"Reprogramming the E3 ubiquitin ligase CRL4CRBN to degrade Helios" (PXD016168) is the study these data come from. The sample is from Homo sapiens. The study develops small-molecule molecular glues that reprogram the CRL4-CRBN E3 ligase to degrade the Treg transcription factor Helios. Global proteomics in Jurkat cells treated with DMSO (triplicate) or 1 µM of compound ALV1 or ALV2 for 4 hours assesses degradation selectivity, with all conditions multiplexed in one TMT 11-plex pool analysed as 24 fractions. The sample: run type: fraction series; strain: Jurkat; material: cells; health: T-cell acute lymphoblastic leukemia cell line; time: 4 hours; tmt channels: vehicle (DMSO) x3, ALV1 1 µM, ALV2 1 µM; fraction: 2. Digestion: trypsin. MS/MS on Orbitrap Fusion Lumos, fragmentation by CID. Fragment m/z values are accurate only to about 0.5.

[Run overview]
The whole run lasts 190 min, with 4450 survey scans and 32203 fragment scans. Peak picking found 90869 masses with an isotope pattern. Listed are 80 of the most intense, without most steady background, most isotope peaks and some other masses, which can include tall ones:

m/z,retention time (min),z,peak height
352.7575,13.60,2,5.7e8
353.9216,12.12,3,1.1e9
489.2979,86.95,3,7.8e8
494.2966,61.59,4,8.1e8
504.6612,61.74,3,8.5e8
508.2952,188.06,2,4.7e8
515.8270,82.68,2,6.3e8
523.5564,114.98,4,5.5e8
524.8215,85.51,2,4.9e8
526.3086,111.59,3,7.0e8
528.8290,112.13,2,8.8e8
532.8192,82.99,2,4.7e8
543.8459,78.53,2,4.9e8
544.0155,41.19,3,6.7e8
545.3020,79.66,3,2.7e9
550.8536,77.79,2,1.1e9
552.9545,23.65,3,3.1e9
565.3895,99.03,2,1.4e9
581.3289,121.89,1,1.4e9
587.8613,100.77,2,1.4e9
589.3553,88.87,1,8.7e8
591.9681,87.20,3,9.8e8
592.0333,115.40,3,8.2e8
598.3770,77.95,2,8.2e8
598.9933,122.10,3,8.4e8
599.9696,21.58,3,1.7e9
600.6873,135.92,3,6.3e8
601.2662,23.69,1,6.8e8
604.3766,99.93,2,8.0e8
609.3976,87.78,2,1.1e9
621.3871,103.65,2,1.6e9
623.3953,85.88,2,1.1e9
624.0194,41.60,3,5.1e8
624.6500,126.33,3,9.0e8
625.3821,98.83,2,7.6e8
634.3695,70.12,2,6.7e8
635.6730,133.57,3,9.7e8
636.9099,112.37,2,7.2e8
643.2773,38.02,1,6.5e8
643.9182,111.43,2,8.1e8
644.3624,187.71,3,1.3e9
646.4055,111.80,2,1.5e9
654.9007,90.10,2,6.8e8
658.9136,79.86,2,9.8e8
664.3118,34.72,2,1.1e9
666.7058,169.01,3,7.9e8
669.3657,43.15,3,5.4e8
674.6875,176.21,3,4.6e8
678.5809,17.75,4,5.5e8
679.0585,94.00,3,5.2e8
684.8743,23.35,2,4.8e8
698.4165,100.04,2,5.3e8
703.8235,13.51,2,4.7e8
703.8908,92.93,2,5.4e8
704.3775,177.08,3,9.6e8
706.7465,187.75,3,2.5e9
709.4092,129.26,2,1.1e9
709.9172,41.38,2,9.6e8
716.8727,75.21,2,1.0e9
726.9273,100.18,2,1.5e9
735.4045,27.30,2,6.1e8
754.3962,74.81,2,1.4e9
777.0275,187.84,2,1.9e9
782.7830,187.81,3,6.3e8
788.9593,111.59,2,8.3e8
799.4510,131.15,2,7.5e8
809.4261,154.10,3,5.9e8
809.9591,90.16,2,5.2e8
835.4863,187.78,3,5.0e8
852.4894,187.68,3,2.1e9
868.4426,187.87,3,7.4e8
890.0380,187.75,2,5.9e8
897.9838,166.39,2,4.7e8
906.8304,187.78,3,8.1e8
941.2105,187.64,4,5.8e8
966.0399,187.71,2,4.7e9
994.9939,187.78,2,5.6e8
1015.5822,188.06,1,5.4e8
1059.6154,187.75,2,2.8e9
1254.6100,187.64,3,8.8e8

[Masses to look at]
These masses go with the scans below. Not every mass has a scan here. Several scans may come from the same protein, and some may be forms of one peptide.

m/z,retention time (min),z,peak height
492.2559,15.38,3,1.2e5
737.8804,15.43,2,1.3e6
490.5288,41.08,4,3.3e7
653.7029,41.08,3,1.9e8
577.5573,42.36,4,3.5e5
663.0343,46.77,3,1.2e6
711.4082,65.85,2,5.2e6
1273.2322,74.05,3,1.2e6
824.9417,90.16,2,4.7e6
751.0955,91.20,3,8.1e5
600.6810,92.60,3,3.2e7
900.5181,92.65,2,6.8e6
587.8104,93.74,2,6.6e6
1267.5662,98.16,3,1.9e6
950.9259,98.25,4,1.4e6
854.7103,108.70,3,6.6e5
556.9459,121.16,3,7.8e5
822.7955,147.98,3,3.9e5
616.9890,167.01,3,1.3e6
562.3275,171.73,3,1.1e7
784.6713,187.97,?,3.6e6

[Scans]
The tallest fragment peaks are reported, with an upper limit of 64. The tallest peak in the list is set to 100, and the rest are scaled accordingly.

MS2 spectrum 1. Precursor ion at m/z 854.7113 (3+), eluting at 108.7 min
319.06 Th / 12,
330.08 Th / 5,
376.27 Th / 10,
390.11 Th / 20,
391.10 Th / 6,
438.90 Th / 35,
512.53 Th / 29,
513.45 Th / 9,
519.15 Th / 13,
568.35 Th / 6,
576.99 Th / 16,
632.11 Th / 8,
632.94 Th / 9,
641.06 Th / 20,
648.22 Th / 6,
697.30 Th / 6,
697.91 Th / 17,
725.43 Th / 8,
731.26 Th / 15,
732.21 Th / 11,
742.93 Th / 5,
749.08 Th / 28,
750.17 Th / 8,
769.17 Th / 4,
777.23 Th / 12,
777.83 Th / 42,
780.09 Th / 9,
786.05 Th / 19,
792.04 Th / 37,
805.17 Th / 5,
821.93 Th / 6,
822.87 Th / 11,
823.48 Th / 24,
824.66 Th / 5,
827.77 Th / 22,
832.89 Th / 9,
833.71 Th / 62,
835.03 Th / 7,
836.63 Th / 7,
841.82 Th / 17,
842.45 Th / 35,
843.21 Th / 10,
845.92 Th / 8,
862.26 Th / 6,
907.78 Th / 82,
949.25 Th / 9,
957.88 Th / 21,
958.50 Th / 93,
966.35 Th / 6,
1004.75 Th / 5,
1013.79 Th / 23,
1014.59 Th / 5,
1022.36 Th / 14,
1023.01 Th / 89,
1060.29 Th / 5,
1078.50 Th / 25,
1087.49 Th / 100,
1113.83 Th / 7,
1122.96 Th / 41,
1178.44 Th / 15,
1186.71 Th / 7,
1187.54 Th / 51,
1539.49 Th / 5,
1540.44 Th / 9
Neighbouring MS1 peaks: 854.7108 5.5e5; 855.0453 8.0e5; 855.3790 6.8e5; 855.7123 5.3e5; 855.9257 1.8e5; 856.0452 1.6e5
What each peak is:
| m/z | ion |
|---|---|
| 376.27 | y1 +K[TMT6plex] |
| 438.90 | y5++ |
| 512.53 | y6++ +F |
| 576.99 | y7++ +E |
| 641.06 | y8++ +Q |
| 777.83 | y10++ +C[Carbamidomethyl]L |
| 841.82 | y11++ +E |
| 907.78 | y12++ +M |
| 957.88 | y13++ +T |
| 1022.36 | y14++ +E |
| 1087.49 | y15++ +E |
| 1122.96 | y16++ +A |
| 1187.54 | y17++ +E |
| 792.04 | y17+++ |
| 319.06 | b2 +[Acetyl]-M[Oxidation]E |
| 390.11 | b3 +A |
| 519.15 | b4 +E |
| 648.22 | b5 +E |
| 1539.49 | b12 |
| 832.89 | y11-H2O++ |
| 731.26 | b6-H2O |
| 862.26 | b7-H2O |
| 835.03 | b13-H2O++ |
| 749.08 | b6 or y16+++ |
| 391.10 | b3 isotope |
Likeliest peptide: [Acetyl]-M[Oxidation]EAEETMEC[Carbamidomethyl]LQEFPEHHK[TMT6plex]
Confidence in the match: confident

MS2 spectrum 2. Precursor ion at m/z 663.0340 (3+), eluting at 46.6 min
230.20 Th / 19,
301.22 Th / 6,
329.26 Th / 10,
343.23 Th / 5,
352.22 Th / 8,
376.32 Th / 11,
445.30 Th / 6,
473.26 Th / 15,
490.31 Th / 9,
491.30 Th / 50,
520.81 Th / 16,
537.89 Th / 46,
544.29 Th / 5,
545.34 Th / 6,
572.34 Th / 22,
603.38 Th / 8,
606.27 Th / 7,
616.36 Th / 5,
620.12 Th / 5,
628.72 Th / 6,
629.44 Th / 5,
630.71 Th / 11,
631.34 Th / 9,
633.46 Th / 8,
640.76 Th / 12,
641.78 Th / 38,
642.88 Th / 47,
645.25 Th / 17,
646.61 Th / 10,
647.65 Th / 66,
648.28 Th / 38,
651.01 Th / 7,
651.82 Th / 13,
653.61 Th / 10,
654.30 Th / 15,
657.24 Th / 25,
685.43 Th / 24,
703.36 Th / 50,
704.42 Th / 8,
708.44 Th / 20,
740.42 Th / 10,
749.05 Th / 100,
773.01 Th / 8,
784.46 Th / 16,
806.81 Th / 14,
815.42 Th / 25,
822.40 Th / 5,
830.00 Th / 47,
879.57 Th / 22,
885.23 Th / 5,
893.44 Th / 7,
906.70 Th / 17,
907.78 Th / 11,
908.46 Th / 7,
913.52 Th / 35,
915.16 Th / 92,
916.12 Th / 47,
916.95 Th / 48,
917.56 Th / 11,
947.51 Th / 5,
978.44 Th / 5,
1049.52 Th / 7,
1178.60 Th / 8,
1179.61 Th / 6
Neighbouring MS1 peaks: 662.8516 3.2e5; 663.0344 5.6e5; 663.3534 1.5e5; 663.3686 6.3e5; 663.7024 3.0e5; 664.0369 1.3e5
What each peak is:
| m/z | ion |
|---|---|
| 376.32 | y1 +K[TMT6plex] |
| 491.30 | y2 +S[Formyl] |
| 606.27 | y3 +D |
| 703.36 | y4 +P |
| 352.22 | y4++ |
| 537.89 | y7++ +TNR |
| 651.82 | y9++ +VE |
| 708.44 | y10++ +I |
| 773.01 | y11++ +E |
| 830.00 | y12++ +N |
| 329.26 | b1 +[TMT6plex]-V |
| 572.34 | b3 +NE |
| 685.43 | b4 +I |
| 784.46 | b5 +V |
| 913.52 | b6 +E |
| 642.88 | b9++ +TNR |
| 749.05 | b11++ +PD |
| 806.81 | b12++ +S[Formyl] |
| 473.26 | y2-H2O |
| 301.22 | a1 |
| 544.29 | a3 |
| 657.24 | prec-H2O+++ |
| 704.42 | y4 isotope |
Likeliest peptide: [TMT6plex]-VNEIVETNRPDS[Formyl]K[TMT6plex]
Confidence in the match: probable

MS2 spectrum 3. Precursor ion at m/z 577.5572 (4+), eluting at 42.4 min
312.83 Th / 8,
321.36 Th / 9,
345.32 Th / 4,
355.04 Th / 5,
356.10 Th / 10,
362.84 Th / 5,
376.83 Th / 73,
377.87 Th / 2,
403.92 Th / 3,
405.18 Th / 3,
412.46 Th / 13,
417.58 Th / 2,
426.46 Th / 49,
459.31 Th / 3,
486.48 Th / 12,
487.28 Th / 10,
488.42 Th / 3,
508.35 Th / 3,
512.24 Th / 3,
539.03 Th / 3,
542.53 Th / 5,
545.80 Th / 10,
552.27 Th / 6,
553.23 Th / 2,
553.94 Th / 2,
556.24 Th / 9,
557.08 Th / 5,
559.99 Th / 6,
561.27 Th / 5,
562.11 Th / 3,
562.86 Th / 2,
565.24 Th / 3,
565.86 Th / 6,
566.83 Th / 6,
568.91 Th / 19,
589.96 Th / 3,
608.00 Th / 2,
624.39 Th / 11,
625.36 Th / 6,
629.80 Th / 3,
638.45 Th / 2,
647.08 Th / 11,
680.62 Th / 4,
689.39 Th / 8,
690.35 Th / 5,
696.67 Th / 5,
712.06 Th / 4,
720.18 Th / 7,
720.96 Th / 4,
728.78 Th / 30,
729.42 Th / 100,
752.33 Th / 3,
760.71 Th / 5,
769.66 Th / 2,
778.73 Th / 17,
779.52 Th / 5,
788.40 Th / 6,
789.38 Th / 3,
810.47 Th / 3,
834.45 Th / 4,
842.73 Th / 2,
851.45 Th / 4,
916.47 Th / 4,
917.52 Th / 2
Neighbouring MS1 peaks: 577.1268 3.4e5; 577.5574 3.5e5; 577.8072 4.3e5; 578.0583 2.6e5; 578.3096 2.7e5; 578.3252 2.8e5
What each peak is:
| m/z | ion |
|---|---|
| 405.18 | y3 +TER |
| 552.27 | y4 +F |
| 689.39 | y5 +H |
| 788.40 | y6 +V |
| 916.47 | y7 +Q |
| 565.24 | y9++ +NV |
| 629.80 | y10++ +E |
| 728.78 | y12++ +PT |
| 486.48 | y12+++ |
| 778.73 | y13++ +V |
| 624.39 | b4 |
| 752.33 | b5 +Q |
| 376.83 | b5++ |
| 851.45 | b6 +V |
| 426.46 | b6++ |
| 647.08 | b10++ |
| 556.24 | y9-H2O++ or y14-H2O+++ |
| 553.23 | y4 isotope |
| 625.36 | b4 isotope |
| 789.38 | y6 isotope |
| 917.52 | y7 isotope |
Likeliest peptide: [TMT6plex]-TGVHQVPTENVQVHFTER
Confidence in the match: confident

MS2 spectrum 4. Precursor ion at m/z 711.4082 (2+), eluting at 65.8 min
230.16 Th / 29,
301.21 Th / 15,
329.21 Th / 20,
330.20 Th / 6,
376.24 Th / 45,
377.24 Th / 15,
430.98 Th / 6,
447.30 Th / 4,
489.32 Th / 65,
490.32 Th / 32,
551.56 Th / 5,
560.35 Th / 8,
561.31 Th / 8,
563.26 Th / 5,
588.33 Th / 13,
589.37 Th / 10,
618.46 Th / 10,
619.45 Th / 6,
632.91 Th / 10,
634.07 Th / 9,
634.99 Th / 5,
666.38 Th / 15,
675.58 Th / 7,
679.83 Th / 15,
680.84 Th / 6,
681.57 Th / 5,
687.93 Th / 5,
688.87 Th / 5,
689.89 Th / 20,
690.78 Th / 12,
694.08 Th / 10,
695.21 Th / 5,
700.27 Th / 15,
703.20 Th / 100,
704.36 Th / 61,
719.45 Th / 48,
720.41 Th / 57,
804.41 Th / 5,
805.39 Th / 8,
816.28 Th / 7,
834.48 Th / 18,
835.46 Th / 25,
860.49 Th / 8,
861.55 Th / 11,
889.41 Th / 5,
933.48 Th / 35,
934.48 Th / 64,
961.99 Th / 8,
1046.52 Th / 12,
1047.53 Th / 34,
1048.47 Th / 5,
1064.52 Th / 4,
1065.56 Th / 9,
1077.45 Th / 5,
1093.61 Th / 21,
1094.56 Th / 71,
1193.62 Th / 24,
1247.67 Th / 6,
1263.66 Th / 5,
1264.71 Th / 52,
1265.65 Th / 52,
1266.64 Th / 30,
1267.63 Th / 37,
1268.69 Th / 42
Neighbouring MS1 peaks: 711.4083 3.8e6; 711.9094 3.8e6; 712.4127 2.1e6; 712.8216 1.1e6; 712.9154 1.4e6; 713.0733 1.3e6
What each peak is:
| m/z | ion |
|---|---|
| 376.24 | y1 +K[TMT6plex] |
| 489.32 | y2 +I |
| 618.46 | y3 +E |
| 719.45 | y4 +T |
| 834.48 | y5 +D |
| 933.48 | y6 +V |
| 1093.61 | y7 +C[Carbamidomethyl] |
| 329.21 | b1 +[TMT6plex]-V |
| 588.33 | b3 +C[Carbamidomethyl]V |
| 804.41 | b5 +DT |
| 1046.52 | b7 +EI |
| 301.21 | a1 |
| 560.35 | a3 |
| 377.24 | y1 isotope |
Likeliest peptide: [TMT6plex]-VC[Carbamidomethyl]VDTEIK[TMT6plex]
Confidence in the match: confident

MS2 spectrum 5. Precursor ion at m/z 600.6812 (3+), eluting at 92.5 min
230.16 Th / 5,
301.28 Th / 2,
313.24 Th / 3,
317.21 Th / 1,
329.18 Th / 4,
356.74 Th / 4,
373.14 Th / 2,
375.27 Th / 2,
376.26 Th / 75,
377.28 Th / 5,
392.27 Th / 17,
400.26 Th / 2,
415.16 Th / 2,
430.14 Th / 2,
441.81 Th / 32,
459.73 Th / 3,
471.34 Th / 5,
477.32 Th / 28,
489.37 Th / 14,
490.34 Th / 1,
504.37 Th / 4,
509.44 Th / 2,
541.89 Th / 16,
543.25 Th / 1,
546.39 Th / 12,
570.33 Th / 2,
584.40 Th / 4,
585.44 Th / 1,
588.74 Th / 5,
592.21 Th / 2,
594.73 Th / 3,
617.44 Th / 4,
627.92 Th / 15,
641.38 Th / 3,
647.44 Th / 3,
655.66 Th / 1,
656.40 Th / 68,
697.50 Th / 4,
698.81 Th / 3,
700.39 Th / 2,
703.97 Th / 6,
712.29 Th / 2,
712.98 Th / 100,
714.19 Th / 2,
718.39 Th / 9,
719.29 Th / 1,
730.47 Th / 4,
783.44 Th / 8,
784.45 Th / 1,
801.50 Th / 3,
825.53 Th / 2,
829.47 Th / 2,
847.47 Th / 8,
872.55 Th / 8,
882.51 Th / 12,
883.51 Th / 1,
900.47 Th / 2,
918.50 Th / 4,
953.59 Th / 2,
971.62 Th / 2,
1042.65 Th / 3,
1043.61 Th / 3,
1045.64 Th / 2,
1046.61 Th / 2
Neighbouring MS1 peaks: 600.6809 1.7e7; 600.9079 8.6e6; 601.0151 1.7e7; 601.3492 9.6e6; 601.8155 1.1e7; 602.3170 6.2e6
What each peak is:
| m/z | ion |
|---|---|
| 376.26 | y1 +K[TMT6plex] |
| 489.37 | y2 +L |
| 546.39 | y3 +G |
| 718.39 | y5 +DG |
| 847.47 | y6 +E |
| 918.50 | y7 +A |
| 459.73 | y7++ |
| 641.38 | b5 |
| 783.44 | b7 +AA |
| 392.27 | b7++ |
| 882.51 | b8 +V |
| 441.81 | b8++ |
| 953.59 | b9 +A |
| 477.32 | b9++ |
| 541.89 | b10++ +E |
| 627.92 | b12++ +DG |
| 656.40 | b13++ +G |
| 712.98 | b14++ +L |
| 829.47 | y6-H2O |
| 647.44 | b13-H2O++ |
| 703.97 | b14-H2O++ |
| 377.28 | y1 isotope |
| 490.34 | y2 isotope |
| 719.29 | y5 isotope |
| 784.45 | b7 isotope |
| 883.51 | b8 isotope |
Likeliest peptide: [TMT6plex]-SPGVAAAVAEDGGLK[TMT6plex]
Confidence in the match: confident

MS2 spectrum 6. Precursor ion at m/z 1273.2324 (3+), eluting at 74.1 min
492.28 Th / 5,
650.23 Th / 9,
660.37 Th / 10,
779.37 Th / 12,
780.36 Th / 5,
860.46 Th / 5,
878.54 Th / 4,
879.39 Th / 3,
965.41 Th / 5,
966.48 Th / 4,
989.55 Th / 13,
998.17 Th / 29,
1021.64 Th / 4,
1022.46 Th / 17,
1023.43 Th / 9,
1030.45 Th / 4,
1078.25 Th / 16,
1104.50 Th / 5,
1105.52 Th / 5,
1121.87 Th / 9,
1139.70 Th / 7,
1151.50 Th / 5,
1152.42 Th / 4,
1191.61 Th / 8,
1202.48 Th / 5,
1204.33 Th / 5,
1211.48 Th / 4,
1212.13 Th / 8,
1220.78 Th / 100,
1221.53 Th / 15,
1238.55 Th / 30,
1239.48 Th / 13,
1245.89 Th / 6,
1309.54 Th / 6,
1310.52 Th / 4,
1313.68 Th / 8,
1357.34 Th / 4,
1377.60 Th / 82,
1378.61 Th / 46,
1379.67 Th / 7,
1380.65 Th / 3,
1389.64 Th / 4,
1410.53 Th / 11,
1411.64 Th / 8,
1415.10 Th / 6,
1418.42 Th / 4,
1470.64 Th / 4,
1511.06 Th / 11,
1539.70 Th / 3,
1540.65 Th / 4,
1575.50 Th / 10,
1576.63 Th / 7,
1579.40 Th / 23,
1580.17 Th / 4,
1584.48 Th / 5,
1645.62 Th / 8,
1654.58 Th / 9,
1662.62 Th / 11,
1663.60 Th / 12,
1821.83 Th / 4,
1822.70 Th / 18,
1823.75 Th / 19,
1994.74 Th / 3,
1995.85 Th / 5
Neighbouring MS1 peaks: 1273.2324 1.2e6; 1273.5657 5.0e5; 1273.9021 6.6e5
What each peak is:
| m/z | ion |
|---|---|
| 492.28 | y4 |
| 650.23 | y6 +SA |
| 779.37 | y7 +E |
| 878.54 | y8 +V |
| 965.41 | y9 +S |
| 1022.46 | y10 +G |
| 1151.50 | y11 +E |
| 1238.55 | y12 +S |
| 1309.54 | y13 +A |
| 1410.53 | y14 +T |
| 1539.70 | y15 +E |
| 1994.74 | y20 |
| 998.17 | y20++ |
| 1078.25 | y21++ +C[Carbamidomethyl] |
| 1121.87 | y22++ +S |
| 1220.78 | y24++ +PT |
| 1313.68 | y26++ +GE |
| 1579.40 | y31++ |
| 660.37 | b4 |
| 860.46 | b6 +SL |
| 989.55 | b7 +E |
| 1104.50 | b8 +D |
| 1191.61 | b9 +S |
| 1377.60 | b11 +GE |
| 1662.62 | b14 +PTS |
| 1822.70 | b15 +C[Carbamidomethyl] |
| 1139.70 | b20++ |
| 1663.60 | b31++ |
| 1821.83 | b34++ +SET |
| 1221.53 | y12-NH3 |
| 1211.48 | y24-H2O++ |
| 780.36 | y7 isotope |
| 966.48 | y9 isotope |
| 1023.43 | y10 isotope |
| 1105.52 | b8 isotope |
| 1152.42 | y11 isotope |
| 1239.48 | y12 isotope |
| 1310.52 | y13 isotope |
| 1378.61 | b11 isotope |
| 1411.64 | y14 isotope |
| 1540.65 | y15 isotope |
| 1823.75 | b15 isotope |
Likeliest peptide: [TMT6plex]-SM[Oxidation]PVSLEDSGEPTSC[Carbamidomethyl]PATDAETASEGSVESASETR as its M+1 isotope
Confidence in the match: confident

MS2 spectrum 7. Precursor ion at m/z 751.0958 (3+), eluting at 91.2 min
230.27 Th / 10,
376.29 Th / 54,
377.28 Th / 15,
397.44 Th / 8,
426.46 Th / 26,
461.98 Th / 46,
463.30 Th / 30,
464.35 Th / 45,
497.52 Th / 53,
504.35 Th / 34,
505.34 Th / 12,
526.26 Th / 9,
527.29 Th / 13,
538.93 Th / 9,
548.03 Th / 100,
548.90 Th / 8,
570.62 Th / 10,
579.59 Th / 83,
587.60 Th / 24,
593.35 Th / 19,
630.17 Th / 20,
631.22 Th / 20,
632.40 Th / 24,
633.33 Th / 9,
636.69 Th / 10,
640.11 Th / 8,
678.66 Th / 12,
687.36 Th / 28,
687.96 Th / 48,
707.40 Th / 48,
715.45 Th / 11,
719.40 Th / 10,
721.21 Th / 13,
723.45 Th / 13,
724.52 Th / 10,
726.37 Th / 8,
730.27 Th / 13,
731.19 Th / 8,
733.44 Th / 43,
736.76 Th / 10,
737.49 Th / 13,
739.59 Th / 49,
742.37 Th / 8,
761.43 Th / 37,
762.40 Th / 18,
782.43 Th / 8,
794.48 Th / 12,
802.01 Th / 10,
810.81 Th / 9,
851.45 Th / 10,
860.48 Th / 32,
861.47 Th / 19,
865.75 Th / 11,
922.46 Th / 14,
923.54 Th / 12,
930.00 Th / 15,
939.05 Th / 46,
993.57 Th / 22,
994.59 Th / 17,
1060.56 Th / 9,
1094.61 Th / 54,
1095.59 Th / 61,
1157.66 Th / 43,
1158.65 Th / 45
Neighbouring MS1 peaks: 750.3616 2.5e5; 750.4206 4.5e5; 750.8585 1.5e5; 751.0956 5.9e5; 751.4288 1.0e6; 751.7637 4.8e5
What each peak is:
| m/z | ion |
|---|---|
| 376.29 | y1 +K[TMT6plex] |
| 504.35 | y2 +Q |
| 632.40 | y3 +Q |
| 761.43 | y4 +E |
| 860.48 | y5 +V |
| 1060.56 | y7 +SL |
| 1157.66 | y8 +P |
| 579.59 | y8++ |
| 630.17 | y9++ +T |
| 527.29 | b3 +[TMT6plex]-PAE |
| 723.45 | b5 +PV |
| 794.48 | b6 +A |
| 851.45 | b7 +G |
| 922.46 | b8 +A |
| 993.57 | b9 +A |
| 497.52 | b9++ |
| 1094.61 | b10 +T |
| 548.03 | b10++ |
| 640.11 | b12++ +PS |
| 538.93 | b10-H2O++ |
| 687.36 | b13-H2O++ |
| 377.28 | y1 isotope |
| 505.34 | y2 isotope |
| 633.33 | y3 isotope |
| 762.40 | y4 isotope |
| 861.47 | y5 isotope |
| 994.59 | b9 isotope |
Likeliest peptide: [TMT6plex]-PAEPVAGAATPSLVEQQK[TMT6plex]
Confidence in the match: confident

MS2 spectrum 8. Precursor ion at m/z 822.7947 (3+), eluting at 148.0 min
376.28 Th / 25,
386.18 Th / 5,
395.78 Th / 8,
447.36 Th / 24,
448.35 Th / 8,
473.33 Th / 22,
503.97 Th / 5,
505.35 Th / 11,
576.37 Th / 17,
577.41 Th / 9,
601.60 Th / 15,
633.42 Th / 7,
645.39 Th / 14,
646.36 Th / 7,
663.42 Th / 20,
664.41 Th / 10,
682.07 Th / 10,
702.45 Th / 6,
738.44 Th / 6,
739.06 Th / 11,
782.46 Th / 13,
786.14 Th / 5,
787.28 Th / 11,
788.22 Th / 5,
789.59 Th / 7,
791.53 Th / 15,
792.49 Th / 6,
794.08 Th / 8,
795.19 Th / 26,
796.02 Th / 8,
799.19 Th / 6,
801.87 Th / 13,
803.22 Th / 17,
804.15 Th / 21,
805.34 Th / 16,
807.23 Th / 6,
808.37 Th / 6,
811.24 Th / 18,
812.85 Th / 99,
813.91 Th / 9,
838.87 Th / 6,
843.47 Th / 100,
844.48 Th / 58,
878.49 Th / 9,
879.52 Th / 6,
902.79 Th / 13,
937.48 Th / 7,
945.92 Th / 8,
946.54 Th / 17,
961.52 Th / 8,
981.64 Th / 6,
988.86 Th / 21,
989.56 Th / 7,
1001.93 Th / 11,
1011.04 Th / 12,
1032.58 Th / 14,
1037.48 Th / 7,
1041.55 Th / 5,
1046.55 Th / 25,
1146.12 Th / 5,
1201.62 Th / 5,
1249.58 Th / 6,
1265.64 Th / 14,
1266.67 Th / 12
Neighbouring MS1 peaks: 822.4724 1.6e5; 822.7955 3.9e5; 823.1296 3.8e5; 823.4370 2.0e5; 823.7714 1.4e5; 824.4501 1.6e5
What each peak is:
| m/z | ion |
|---|---|
| 376.28 | y1 +K[TMT6plex] |
| 447.36 | y2 +A |
| 576.37 | y3 +E |
| 663.42 | y4 +S |
| 791.53 | y5 +Q |
| 878.49 | y6 +S |
| 1201.62 | y9 +PIL |
| 601.60 | y9++ |
| 812.85 | y13++ |
| 645.39 | b4 |
| 843.47 | b6 +PT |
| 1265.64 | b10 |
| 633.42 | b10++ |
| 682.07 | b11++ +P |
| 738.44 | b12++ +I |
| 795.19 | b13++ +L |
| 1046.55 | b18++ |
| 786.14 | b13-H2O++ |
| 902.79 | b15++ or y15-H2O++ |
| 448.35 | y2 isotope |
| 664.41 | y4 isotope |
| 792.49 | y5 isotope |
| 844.48 | b6 isotope |
| 879.52 | y6 isotope |
| 1266.67 | b10 isotope |
Likeliest peptide: [TMT6plex]-SLSQPTPPPMPILSQSEAK[TMT6plex]
Confidence in the match: confident

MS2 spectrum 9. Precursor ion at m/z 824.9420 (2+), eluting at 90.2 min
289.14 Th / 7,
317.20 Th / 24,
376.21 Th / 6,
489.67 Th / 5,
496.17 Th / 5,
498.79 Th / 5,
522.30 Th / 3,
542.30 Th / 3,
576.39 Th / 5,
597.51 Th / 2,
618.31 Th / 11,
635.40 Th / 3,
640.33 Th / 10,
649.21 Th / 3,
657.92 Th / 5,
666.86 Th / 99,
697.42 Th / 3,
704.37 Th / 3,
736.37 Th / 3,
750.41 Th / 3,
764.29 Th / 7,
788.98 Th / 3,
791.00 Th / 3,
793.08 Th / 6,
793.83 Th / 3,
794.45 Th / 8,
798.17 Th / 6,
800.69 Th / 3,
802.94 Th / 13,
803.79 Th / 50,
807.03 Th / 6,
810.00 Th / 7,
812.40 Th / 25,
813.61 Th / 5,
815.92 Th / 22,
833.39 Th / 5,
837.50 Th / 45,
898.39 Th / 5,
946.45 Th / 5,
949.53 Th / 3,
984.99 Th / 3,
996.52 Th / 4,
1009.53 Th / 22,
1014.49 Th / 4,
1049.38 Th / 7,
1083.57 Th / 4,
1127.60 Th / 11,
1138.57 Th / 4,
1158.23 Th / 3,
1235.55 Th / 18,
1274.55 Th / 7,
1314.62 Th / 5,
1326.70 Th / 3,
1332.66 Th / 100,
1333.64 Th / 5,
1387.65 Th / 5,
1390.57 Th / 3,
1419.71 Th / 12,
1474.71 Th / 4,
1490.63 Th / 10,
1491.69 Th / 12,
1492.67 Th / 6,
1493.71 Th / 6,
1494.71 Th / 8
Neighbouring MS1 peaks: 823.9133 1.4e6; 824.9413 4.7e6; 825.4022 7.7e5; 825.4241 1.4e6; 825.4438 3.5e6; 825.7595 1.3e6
What each peak is:
| m/z | ion |
|---|---|
| 522.30 | y4 |
| 635.40 | y5 +L |
| 736.37 | y6 +T |
| 837.50 | y7 +T |
| 1009.53 | y9 +GD |
| 1138.57 | y10 +E |
| 1235.55 | y11 +P |
| 1332.66 | y12 +P |
| 666.86 | y12++ |
| 317.20 | b1 +[TMT6plex]-S |
| 640.33 | b4 +PPE |
| 697.42 | b5 +G |
| 812.40 | b6 +D |
| 1014.49 | b8 +TT |
| 1127.60 | b9 +L |
| 1274.55 | b10 +F |
| 1387.65 | b11 +L |
| 1474.71 | b12 +S |
| 1314.62 | y12-H2O |
| 794.45 | b6-H2O |
| 996.52 | b8-H2O |
| 289.14 | a1 |
| 618.31 | y5-NH3 or y11++ |
| 815.92 | prec-H2O++ |
| 1333.64 | y12 isotope |
Likeliest peptide: [TMT6plex]-SPPEGDTTLFLSR
Confidence in the match: confident

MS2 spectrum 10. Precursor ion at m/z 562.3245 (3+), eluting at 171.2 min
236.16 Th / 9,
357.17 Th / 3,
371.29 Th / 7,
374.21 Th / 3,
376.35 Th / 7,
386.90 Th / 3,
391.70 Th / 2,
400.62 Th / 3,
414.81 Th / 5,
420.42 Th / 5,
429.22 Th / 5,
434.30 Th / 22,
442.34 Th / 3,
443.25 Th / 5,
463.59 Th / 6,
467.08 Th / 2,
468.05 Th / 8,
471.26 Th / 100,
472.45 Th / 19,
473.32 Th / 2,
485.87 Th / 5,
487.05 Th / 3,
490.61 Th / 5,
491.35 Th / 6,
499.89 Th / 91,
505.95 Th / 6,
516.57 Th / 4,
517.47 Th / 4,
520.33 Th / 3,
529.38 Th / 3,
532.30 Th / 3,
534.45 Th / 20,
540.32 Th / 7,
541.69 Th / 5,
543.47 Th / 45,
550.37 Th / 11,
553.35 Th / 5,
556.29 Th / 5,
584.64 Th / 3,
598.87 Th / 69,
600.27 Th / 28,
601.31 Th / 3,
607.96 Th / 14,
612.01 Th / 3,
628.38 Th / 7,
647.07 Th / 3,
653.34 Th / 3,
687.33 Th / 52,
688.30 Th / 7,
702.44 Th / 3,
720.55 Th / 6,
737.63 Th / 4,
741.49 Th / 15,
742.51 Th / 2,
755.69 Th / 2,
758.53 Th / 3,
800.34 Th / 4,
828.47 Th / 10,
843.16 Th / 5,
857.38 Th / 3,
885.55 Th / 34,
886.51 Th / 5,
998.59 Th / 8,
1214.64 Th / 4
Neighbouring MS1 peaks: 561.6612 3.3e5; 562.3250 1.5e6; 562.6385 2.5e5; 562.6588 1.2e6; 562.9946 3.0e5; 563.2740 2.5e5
What each peak is:
| m/z | ion |
|---|---|
| 374.21 | y4 |
| 471.26 | y5 +P |
| 236.16 | y5++ |
| 600.27 | y6 +E |
| 687.33 | y7 +S |
| 800.34 | y8 +L |
| 400.62 | y8++ |
| 857.38 | y9 +G |
| 429.22 | y9++ |
| 529.38 | y11++ +LS |
| 442.34 | b2 +[TMT6plex]-VL |
| 628.38 | b3 +W |
| 741.49 | b4 +L |
| 828.47 | b5 +S |
| 885.55 | b6 +G |
| 998.59 | b7 +L |
| 499.89 | b7++ |
| 543.47 | b8++ +S |
| 1214.64 | b9 +E |
| 607.96 | b9++ |
| 720.55 | b12++ +PGA |
| 357.17 | y4-NH3 |
| 534.45 | b8-H2O++ |
| 598.87 | b9-H2O++ |
| 472.45 | y5 isotope |
| 601.31 | y6 isotope |
| 688.30 | y7 isotope |
| 742.51 | b4 isotope |
| 886.51 | b6 isotope |
Likeliest peptide: [TMT6plex]-VLWLSGLSEPGAAR
Confidence in the match: confident

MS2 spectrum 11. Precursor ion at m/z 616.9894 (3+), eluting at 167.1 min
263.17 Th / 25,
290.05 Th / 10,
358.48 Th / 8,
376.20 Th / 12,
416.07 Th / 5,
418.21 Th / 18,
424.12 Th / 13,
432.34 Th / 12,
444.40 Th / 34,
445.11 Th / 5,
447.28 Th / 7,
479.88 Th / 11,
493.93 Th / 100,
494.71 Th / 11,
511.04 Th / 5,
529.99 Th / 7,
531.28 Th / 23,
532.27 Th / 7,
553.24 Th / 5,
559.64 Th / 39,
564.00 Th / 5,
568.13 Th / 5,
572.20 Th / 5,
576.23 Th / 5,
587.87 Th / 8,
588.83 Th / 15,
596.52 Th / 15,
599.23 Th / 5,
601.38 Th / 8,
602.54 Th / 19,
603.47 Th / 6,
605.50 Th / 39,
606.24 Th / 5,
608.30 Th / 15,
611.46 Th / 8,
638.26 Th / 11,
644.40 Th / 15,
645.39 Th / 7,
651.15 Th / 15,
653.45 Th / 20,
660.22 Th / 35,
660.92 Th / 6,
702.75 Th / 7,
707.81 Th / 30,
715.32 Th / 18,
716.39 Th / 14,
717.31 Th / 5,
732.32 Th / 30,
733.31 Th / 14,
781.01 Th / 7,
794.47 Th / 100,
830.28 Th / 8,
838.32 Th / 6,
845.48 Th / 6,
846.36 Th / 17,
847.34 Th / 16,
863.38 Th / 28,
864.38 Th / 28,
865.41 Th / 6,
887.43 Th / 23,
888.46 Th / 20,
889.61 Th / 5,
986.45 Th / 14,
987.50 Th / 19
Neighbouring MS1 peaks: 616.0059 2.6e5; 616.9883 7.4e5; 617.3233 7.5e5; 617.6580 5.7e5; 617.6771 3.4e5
What each peak is:
| m/z | ion |
|---|---|
| 290.05 | y2 +DR |
| 418.21 | y3 +Q |
| 732.32 | y6 +NSL |
| 863.38 | y7 +M |
| 644.40 | b4 |
| 887.43 | b7 +AN[Deamidated]G |
| 444.40 | b7++ |
| 986.45 | b8 +V |
| 493.93 | b8++ |
| 559.64 | b9++ +M |
| 846.36 | y7-NH3 |
| 432.34 | y7++ or b2 |
| 531.28 | y4 or b3 |
| 660.22 | y12++ or b11++ |
| 715.32 | b5 or y6-NH3 |
| 645.39 | b4 isotope |
| 733.31 | y6 isotope |
Likeliest peptide: [TMT6plex]-MAVLAN[Deamidated]GVMNSLQDR
Confidence in the match: possible

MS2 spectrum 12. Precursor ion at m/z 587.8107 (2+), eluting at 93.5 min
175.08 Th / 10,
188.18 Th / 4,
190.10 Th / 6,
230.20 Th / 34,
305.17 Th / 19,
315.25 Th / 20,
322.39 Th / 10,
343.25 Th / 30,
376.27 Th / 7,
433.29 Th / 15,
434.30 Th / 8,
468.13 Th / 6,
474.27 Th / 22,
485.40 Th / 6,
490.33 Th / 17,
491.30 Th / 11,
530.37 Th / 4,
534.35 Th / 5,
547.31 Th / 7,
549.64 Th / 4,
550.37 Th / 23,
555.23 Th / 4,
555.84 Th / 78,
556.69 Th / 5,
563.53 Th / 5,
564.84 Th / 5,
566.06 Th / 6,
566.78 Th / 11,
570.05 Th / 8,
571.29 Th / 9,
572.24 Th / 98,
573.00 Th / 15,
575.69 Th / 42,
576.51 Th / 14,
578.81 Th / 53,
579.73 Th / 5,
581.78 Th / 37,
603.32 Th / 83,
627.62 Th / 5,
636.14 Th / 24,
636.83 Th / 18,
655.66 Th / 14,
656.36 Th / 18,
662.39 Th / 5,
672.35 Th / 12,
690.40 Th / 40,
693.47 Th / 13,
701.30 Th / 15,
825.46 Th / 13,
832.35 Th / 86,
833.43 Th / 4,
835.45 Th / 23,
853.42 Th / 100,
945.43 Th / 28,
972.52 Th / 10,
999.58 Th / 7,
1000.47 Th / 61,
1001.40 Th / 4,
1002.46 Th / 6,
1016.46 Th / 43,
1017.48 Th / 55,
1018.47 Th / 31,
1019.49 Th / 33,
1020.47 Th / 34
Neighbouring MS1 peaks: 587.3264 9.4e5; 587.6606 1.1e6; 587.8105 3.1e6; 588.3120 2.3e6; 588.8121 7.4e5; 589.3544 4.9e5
What each peak is:
| m/z | ion |
|---|---|
| 175.08 | y1 +R |
| 485.40 | y3 +YF |
| 572.24 | y4 +S |
| 701.30 | y5 +E |
| 832.35 | y6 +M |
| 343.25 | b1 +[TMT6plex]-I |
| 474.27 | b2 +M |
| 603.32 | b3 +E |
| 690.40 | b4 +S |
| 853.42 | b5 +Y |
| 1000.47 | b6 +F |
| 305.17 | y2-NH3 |
| 468.13 | y3-NH3 |
| 555.23 | y4-NH3 |
| 672.35 | b4-H2O |
| 835.45 | b5-H2O |
| 315.25 | a1 |
| 662.39 | a4 |
| 825.46 | a5 |
| 972.52 | a6 |
| 578.81 | prec-H2O++ |
| 833.43 | y6 isotope |
| 1001.40 | b6 isotope |
Likeliest peptide: [TMT6plex]-IMESYFR
Confidence in the match: confident

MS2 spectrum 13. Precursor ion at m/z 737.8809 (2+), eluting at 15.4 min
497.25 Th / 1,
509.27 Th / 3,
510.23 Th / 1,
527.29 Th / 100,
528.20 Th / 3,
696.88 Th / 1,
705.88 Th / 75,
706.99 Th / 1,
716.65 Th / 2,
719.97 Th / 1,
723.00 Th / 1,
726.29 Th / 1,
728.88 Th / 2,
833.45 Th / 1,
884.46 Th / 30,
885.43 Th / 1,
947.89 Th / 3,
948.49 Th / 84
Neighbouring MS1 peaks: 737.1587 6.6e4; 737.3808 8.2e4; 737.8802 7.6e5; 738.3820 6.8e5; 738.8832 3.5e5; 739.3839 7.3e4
What each peak is:
| m/z | ion |
|---|---|
| 527.29 | y5 |
| 948.49 | b6 |
| 509.27 | y5-H2O |
| 728.88 | prec-H2O++ |
| 528.20 | y5 isotope |
Likeliest peptide: [TMT6plex]-SM[Oxidation]QQLDPSPAR
Confidence in the match: probable

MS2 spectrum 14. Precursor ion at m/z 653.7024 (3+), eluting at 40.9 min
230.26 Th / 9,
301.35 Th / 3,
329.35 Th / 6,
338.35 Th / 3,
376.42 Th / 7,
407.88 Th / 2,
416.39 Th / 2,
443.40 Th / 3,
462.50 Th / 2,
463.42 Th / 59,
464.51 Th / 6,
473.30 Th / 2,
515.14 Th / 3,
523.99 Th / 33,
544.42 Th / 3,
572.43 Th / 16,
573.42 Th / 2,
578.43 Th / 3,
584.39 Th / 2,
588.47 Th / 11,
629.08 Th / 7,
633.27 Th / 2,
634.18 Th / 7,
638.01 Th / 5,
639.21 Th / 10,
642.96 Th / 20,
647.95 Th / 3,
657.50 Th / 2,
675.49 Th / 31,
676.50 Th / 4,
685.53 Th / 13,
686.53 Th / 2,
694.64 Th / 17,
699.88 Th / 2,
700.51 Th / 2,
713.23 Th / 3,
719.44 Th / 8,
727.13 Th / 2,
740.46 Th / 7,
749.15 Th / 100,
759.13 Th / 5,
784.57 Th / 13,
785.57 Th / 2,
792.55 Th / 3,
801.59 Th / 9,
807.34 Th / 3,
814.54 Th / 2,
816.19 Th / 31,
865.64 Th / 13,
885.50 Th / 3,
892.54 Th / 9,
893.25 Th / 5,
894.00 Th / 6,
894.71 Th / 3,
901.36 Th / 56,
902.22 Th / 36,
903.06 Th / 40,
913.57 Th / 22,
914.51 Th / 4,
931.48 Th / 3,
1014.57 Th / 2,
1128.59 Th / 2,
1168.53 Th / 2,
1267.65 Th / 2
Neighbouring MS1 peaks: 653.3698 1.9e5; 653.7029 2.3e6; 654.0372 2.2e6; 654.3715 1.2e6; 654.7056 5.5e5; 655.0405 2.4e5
Relative to scan 2, this peptide measures about 27.99 Da lighter. Shared peaks include scan 2's b1, b3, b4, b5, b6, b9++, b11++ and y1. Moved by the same mass, divided by the ion's charge: scan 2's b12++ to 792.55, y2 to 463.42, y3 to 578.43, y4 to 675.49, y4++ to 338.35.
What each peak is:
| m/z | ion |
|---|---|
| 376.42 | y1 +K[TMT6plex] |
| 463.42 | y2 +S |
| 578.43 | y3 +D |
| 675.49 | y4 +P |
| 338.35 | y4++ |
| 416.39 | y5++ +R |
| 523.99 | y7++ +TN |
| 588.47 | y8++ +E |
| 638.01 | y9++ +V |
| 694.64 | y10++ +I |
| 759.13 | y11++ +E |
| 816.19 | y12++ +N |
| 329.35 | b1 +[TMT6plex]-V |
| 443.40 | b2 +N |
| 572.43 | b3 +E |
| 685.53 | b4 +I |
| 784.57 | b5 +V |
| 913.57 | b6 +E |
| 1014.57 | b7 +T |
| 642.96 | b9++ +NR |
| 749.15 | b11++ +PD |
| 792.55 | b12++ +S |
| 629.08 | y9-H2O++ |
| 301.35 | a1 |
| 464.51 | y2 isotope |
| 573.42 | b3 isotope |
| 676.50 | y4 isotope |
| 686.53 | b4 isotope |
| 785.57 | b5 isotope |
| 914.51 | b6 isotope |
Likeliest peptide: [TMT6plex]-VNEIVETNRPDSK[TMT6plex]
Confidence in the match: confident

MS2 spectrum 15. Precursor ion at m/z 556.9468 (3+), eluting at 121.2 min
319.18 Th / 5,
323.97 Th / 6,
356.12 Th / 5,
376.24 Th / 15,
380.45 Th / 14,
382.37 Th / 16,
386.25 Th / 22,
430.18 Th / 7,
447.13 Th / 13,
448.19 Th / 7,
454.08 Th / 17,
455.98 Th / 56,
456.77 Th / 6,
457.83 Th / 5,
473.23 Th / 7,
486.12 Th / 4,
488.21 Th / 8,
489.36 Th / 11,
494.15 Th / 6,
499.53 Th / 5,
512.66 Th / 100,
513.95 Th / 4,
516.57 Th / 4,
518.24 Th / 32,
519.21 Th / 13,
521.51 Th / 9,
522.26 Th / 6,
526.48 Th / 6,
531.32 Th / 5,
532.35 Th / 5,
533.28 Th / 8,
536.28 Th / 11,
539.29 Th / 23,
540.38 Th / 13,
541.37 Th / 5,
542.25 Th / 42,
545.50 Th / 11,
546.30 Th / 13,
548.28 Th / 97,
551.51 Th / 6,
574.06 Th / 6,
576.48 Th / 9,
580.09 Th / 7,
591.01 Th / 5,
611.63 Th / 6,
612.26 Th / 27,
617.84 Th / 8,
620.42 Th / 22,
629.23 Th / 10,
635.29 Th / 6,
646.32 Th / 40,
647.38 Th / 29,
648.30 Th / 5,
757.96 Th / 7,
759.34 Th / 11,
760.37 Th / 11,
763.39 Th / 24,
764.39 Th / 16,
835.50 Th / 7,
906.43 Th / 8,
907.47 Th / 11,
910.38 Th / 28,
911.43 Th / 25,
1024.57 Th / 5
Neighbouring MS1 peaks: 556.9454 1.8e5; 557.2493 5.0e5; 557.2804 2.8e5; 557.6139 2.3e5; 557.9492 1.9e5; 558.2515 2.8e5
What each peak is:
| m/z | ion |
|---|---|
| 319.18 | y2 +YH |
| 447.13 | y3 +Q |
| 518.24 | y4 +A |
| 646.32 | y5 +Q |
| 759.34 | y6 +L |
| 380.45 | y6++ |
| 906.43 | y7 +F |
| 454.08 | y7++ |
| 488.21 | b2 +[TMT6plex]-EE |
| 635.29 | b3 +F |
| 763.39 | b4 +Q |
| 382.37 | b4++ |
| 910.38 | b5 +F |
| 455.98 | b5++ |
| 512.66 | b6++ +L |
| 576.48 | b7++ +Q |
| 430.18 | y3-NH3 |
| 629.23 | y5-NH3 |
| 519.21 | y4 isotope |
Likeliest peptide: [TMT6plex]-EEFQFLQAQYH
Confidence in the match: confident

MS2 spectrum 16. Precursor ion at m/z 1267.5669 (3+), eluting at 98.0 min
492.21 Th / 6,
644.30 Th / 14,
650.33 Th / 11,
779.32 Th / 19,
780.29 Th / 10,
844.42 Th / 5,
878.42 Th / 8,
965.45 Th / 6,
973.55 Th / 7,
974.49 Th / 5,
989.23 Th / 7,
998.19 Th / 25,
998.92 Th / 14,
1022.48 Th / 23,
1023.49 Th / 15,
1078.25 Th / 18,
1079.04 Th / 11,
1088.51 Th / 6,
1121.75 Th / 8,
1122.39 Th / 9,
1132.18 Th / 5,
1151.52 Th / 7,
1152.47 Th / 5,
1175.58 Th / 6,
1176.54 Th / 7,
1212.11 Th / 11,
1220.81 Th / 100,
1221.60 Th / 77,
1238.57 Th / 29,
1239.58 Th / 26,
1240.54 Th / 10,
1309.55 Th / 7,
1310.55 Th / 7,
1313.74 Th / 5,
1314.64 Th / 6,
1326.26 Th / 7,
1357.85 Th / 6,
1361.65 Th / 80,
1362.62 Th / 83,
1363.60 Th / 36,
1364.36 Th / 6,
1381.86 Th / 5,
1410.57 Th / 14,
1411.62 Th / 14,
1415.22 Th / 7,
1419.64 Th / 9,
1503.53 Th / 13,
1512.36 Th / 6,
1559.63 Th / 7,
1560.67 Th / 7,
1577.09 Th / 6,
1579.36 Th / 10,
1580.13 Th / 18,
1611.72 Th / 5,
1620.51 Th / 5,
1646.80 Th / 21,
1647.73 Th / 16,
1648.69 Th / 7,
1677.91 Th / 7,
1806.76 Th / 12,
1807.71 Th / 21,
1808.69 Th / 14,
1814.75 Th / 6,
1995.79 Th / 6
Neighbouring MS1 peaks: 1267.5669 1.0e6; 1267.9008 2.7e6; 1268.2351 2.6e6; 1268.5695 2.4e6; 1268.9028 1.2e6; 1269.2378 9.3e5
What each peak is:
| m/z | ion |
|---|---|
| 492.21 | y4 |
| 650.33 | y6 +SA |
| 779.32 | y7 +E |
| 878.42 | y8 +V |
| 965.45 | y9 +S |
| 1022.48 | y10 +G |
| 1151.52 | y11 +E |
| 1238.57 | y12 +S |
| 1309.55 | y13 +A |
| 1410.57 | y14 +T |
| 998.19 | y20++ |
| 1078.25 | y21++ +C[Carbamidomethyl] |
| 1121.75 | y22++ +S |
| 1220.81 | y24++ +PT |
| 1313.74 | y26++ +GE |
| 1579.36 | y31++ |
| 644.30 | b4 |
| 844.42 | b6 +SL |
| 973.55 | b7 +E |
| 1088.51 | b8 +D |
| 1175.58 | b9 +S |
| 1361.65 | b11 +GE |
| 1559.63 | b13 +PT |
| 1646.80 | b14 +S |
| 1806.76 | b15 +C[Carbamidomethyl] |
| 780.29 | y7 isotope |
| 974.49 | b7 isotope |
| 1023.49 | y10 isotope |
| 1152.47 | y11 isotope |
| 1239.58 | y12 isotope |
| 1310.55 | y13 isotope |
| 1362.62 | b11 isotope |
| 1411.62 | y14 isotope |
| 1560.67 | b13 isotope |
| 1647.73 | b14 isotope |
Likeliest peptide: [TMT6plex]-SMPVSLEDSGEPTSC[Carbamidomethyl]PATDAETASEGSVESASETR
Confidence in the match: confident

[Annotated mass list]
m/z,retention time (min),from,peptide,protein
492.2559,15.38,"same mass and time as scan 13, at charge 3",[TMT6plex]-SM[Oxidation]QQLDPSPAR,DSN1
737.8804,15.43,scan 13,[TMT6plex]-SM[Oxidation]QQLDPSPAR,DSN1
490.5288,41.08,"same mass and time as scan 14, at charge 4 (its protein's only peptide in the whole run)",[TMT6plex]-VNEIVETNRPDSK[TMT6plex],PSMD6 (rests on one peptide)
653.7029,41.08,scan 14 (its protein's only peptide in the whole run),[TMT6plex]-VNEIVETNRPDSK[TMT6plex],PSMD6 (rests on one peptide)
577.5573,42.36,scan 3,[TMT6plex]-TGVHQVPTENVQVHFTER,CACYBP
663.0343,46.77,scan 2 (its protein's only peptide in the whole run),[TMT6plex]-VNEIVETNRPDS[Formyl]K[TMT6plex],PSMD6 (rests on one peptide)
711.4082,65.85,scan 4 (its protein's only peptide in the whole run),[TMT6plex]-VC[Carbamidomethyl]VDTEIK[TMT6plex],PUS3 (rests on one peptide)
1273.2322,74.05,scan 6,[TMT6plex]-SM[Oxidation]PVSLEDSGEPTSC[Carbamidomethyl]PATDAETASEGSVESASETR as its M+1 isotope,DIDO1
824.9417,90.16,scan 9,[TMT6plex]-SPPEGDTTLFLSR,DIDO1
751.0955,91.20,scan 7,[TMT6plex]-PAEPVAGAATPSLVEQQK[TMT6plex],DIDO1
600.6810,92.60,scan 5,[TMT6plex]-SPGVAAAVAEDGGLK[TMT6plex],DCUN1D5
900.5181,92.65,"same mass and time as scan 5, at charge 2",[TMT6plex]-SPGVAAAVAEDGGLK[TMT6plex],DCUN1D5
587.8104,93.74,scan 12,[TMT6plex]-IMESYFR,P3H1
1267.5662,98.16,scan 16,[TMT6plex]-SMPVSLEDSGEPTSC[Carbamidomethyl]PATDAETASEGSVESASETR,DIDO1
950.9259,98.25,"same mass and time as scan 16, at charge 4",[TMT6plex]-SMPVSLEDSGEPTSC[Carbamidomethyl]PATDAETASEGSVESASETR,DIDO1
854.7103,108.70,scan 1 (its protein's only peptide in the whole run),[Acetyl]-M[Oxidation]EAEETMEC[Carbamidomethyl]LQEFPEHHK[TMT6plex],ZNF131 (rests on one peptide)
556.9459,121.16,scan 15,[TMT6plex]-EEFQFLQAQYH,TLE4 (or a close relative)
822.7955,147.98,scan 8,[TMT6plex]-SLSQPTPPPMPILSQSEAK[TMT6plex],MACF1
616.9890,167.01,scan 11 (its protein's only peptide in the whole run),[TMT6plex]-MAVLAN[Deamidated]GVMNSLQDR (uncertain),"ARFGAP2, if the peptide is right (rests on one peptide)"
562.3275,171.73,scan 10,[TMT6plex]-VLWLSGLSEPGAAR,CIAO2A
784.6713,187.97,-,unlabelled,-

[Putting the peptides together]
- Scans 6, 7, 9 and 16: 3 peptides of Death-inducer obliterator 1 (DIDO1, Q9BTC0). These scans cover residues 88-122, 1040-1052 and 1460-1477 of its 2240 residues.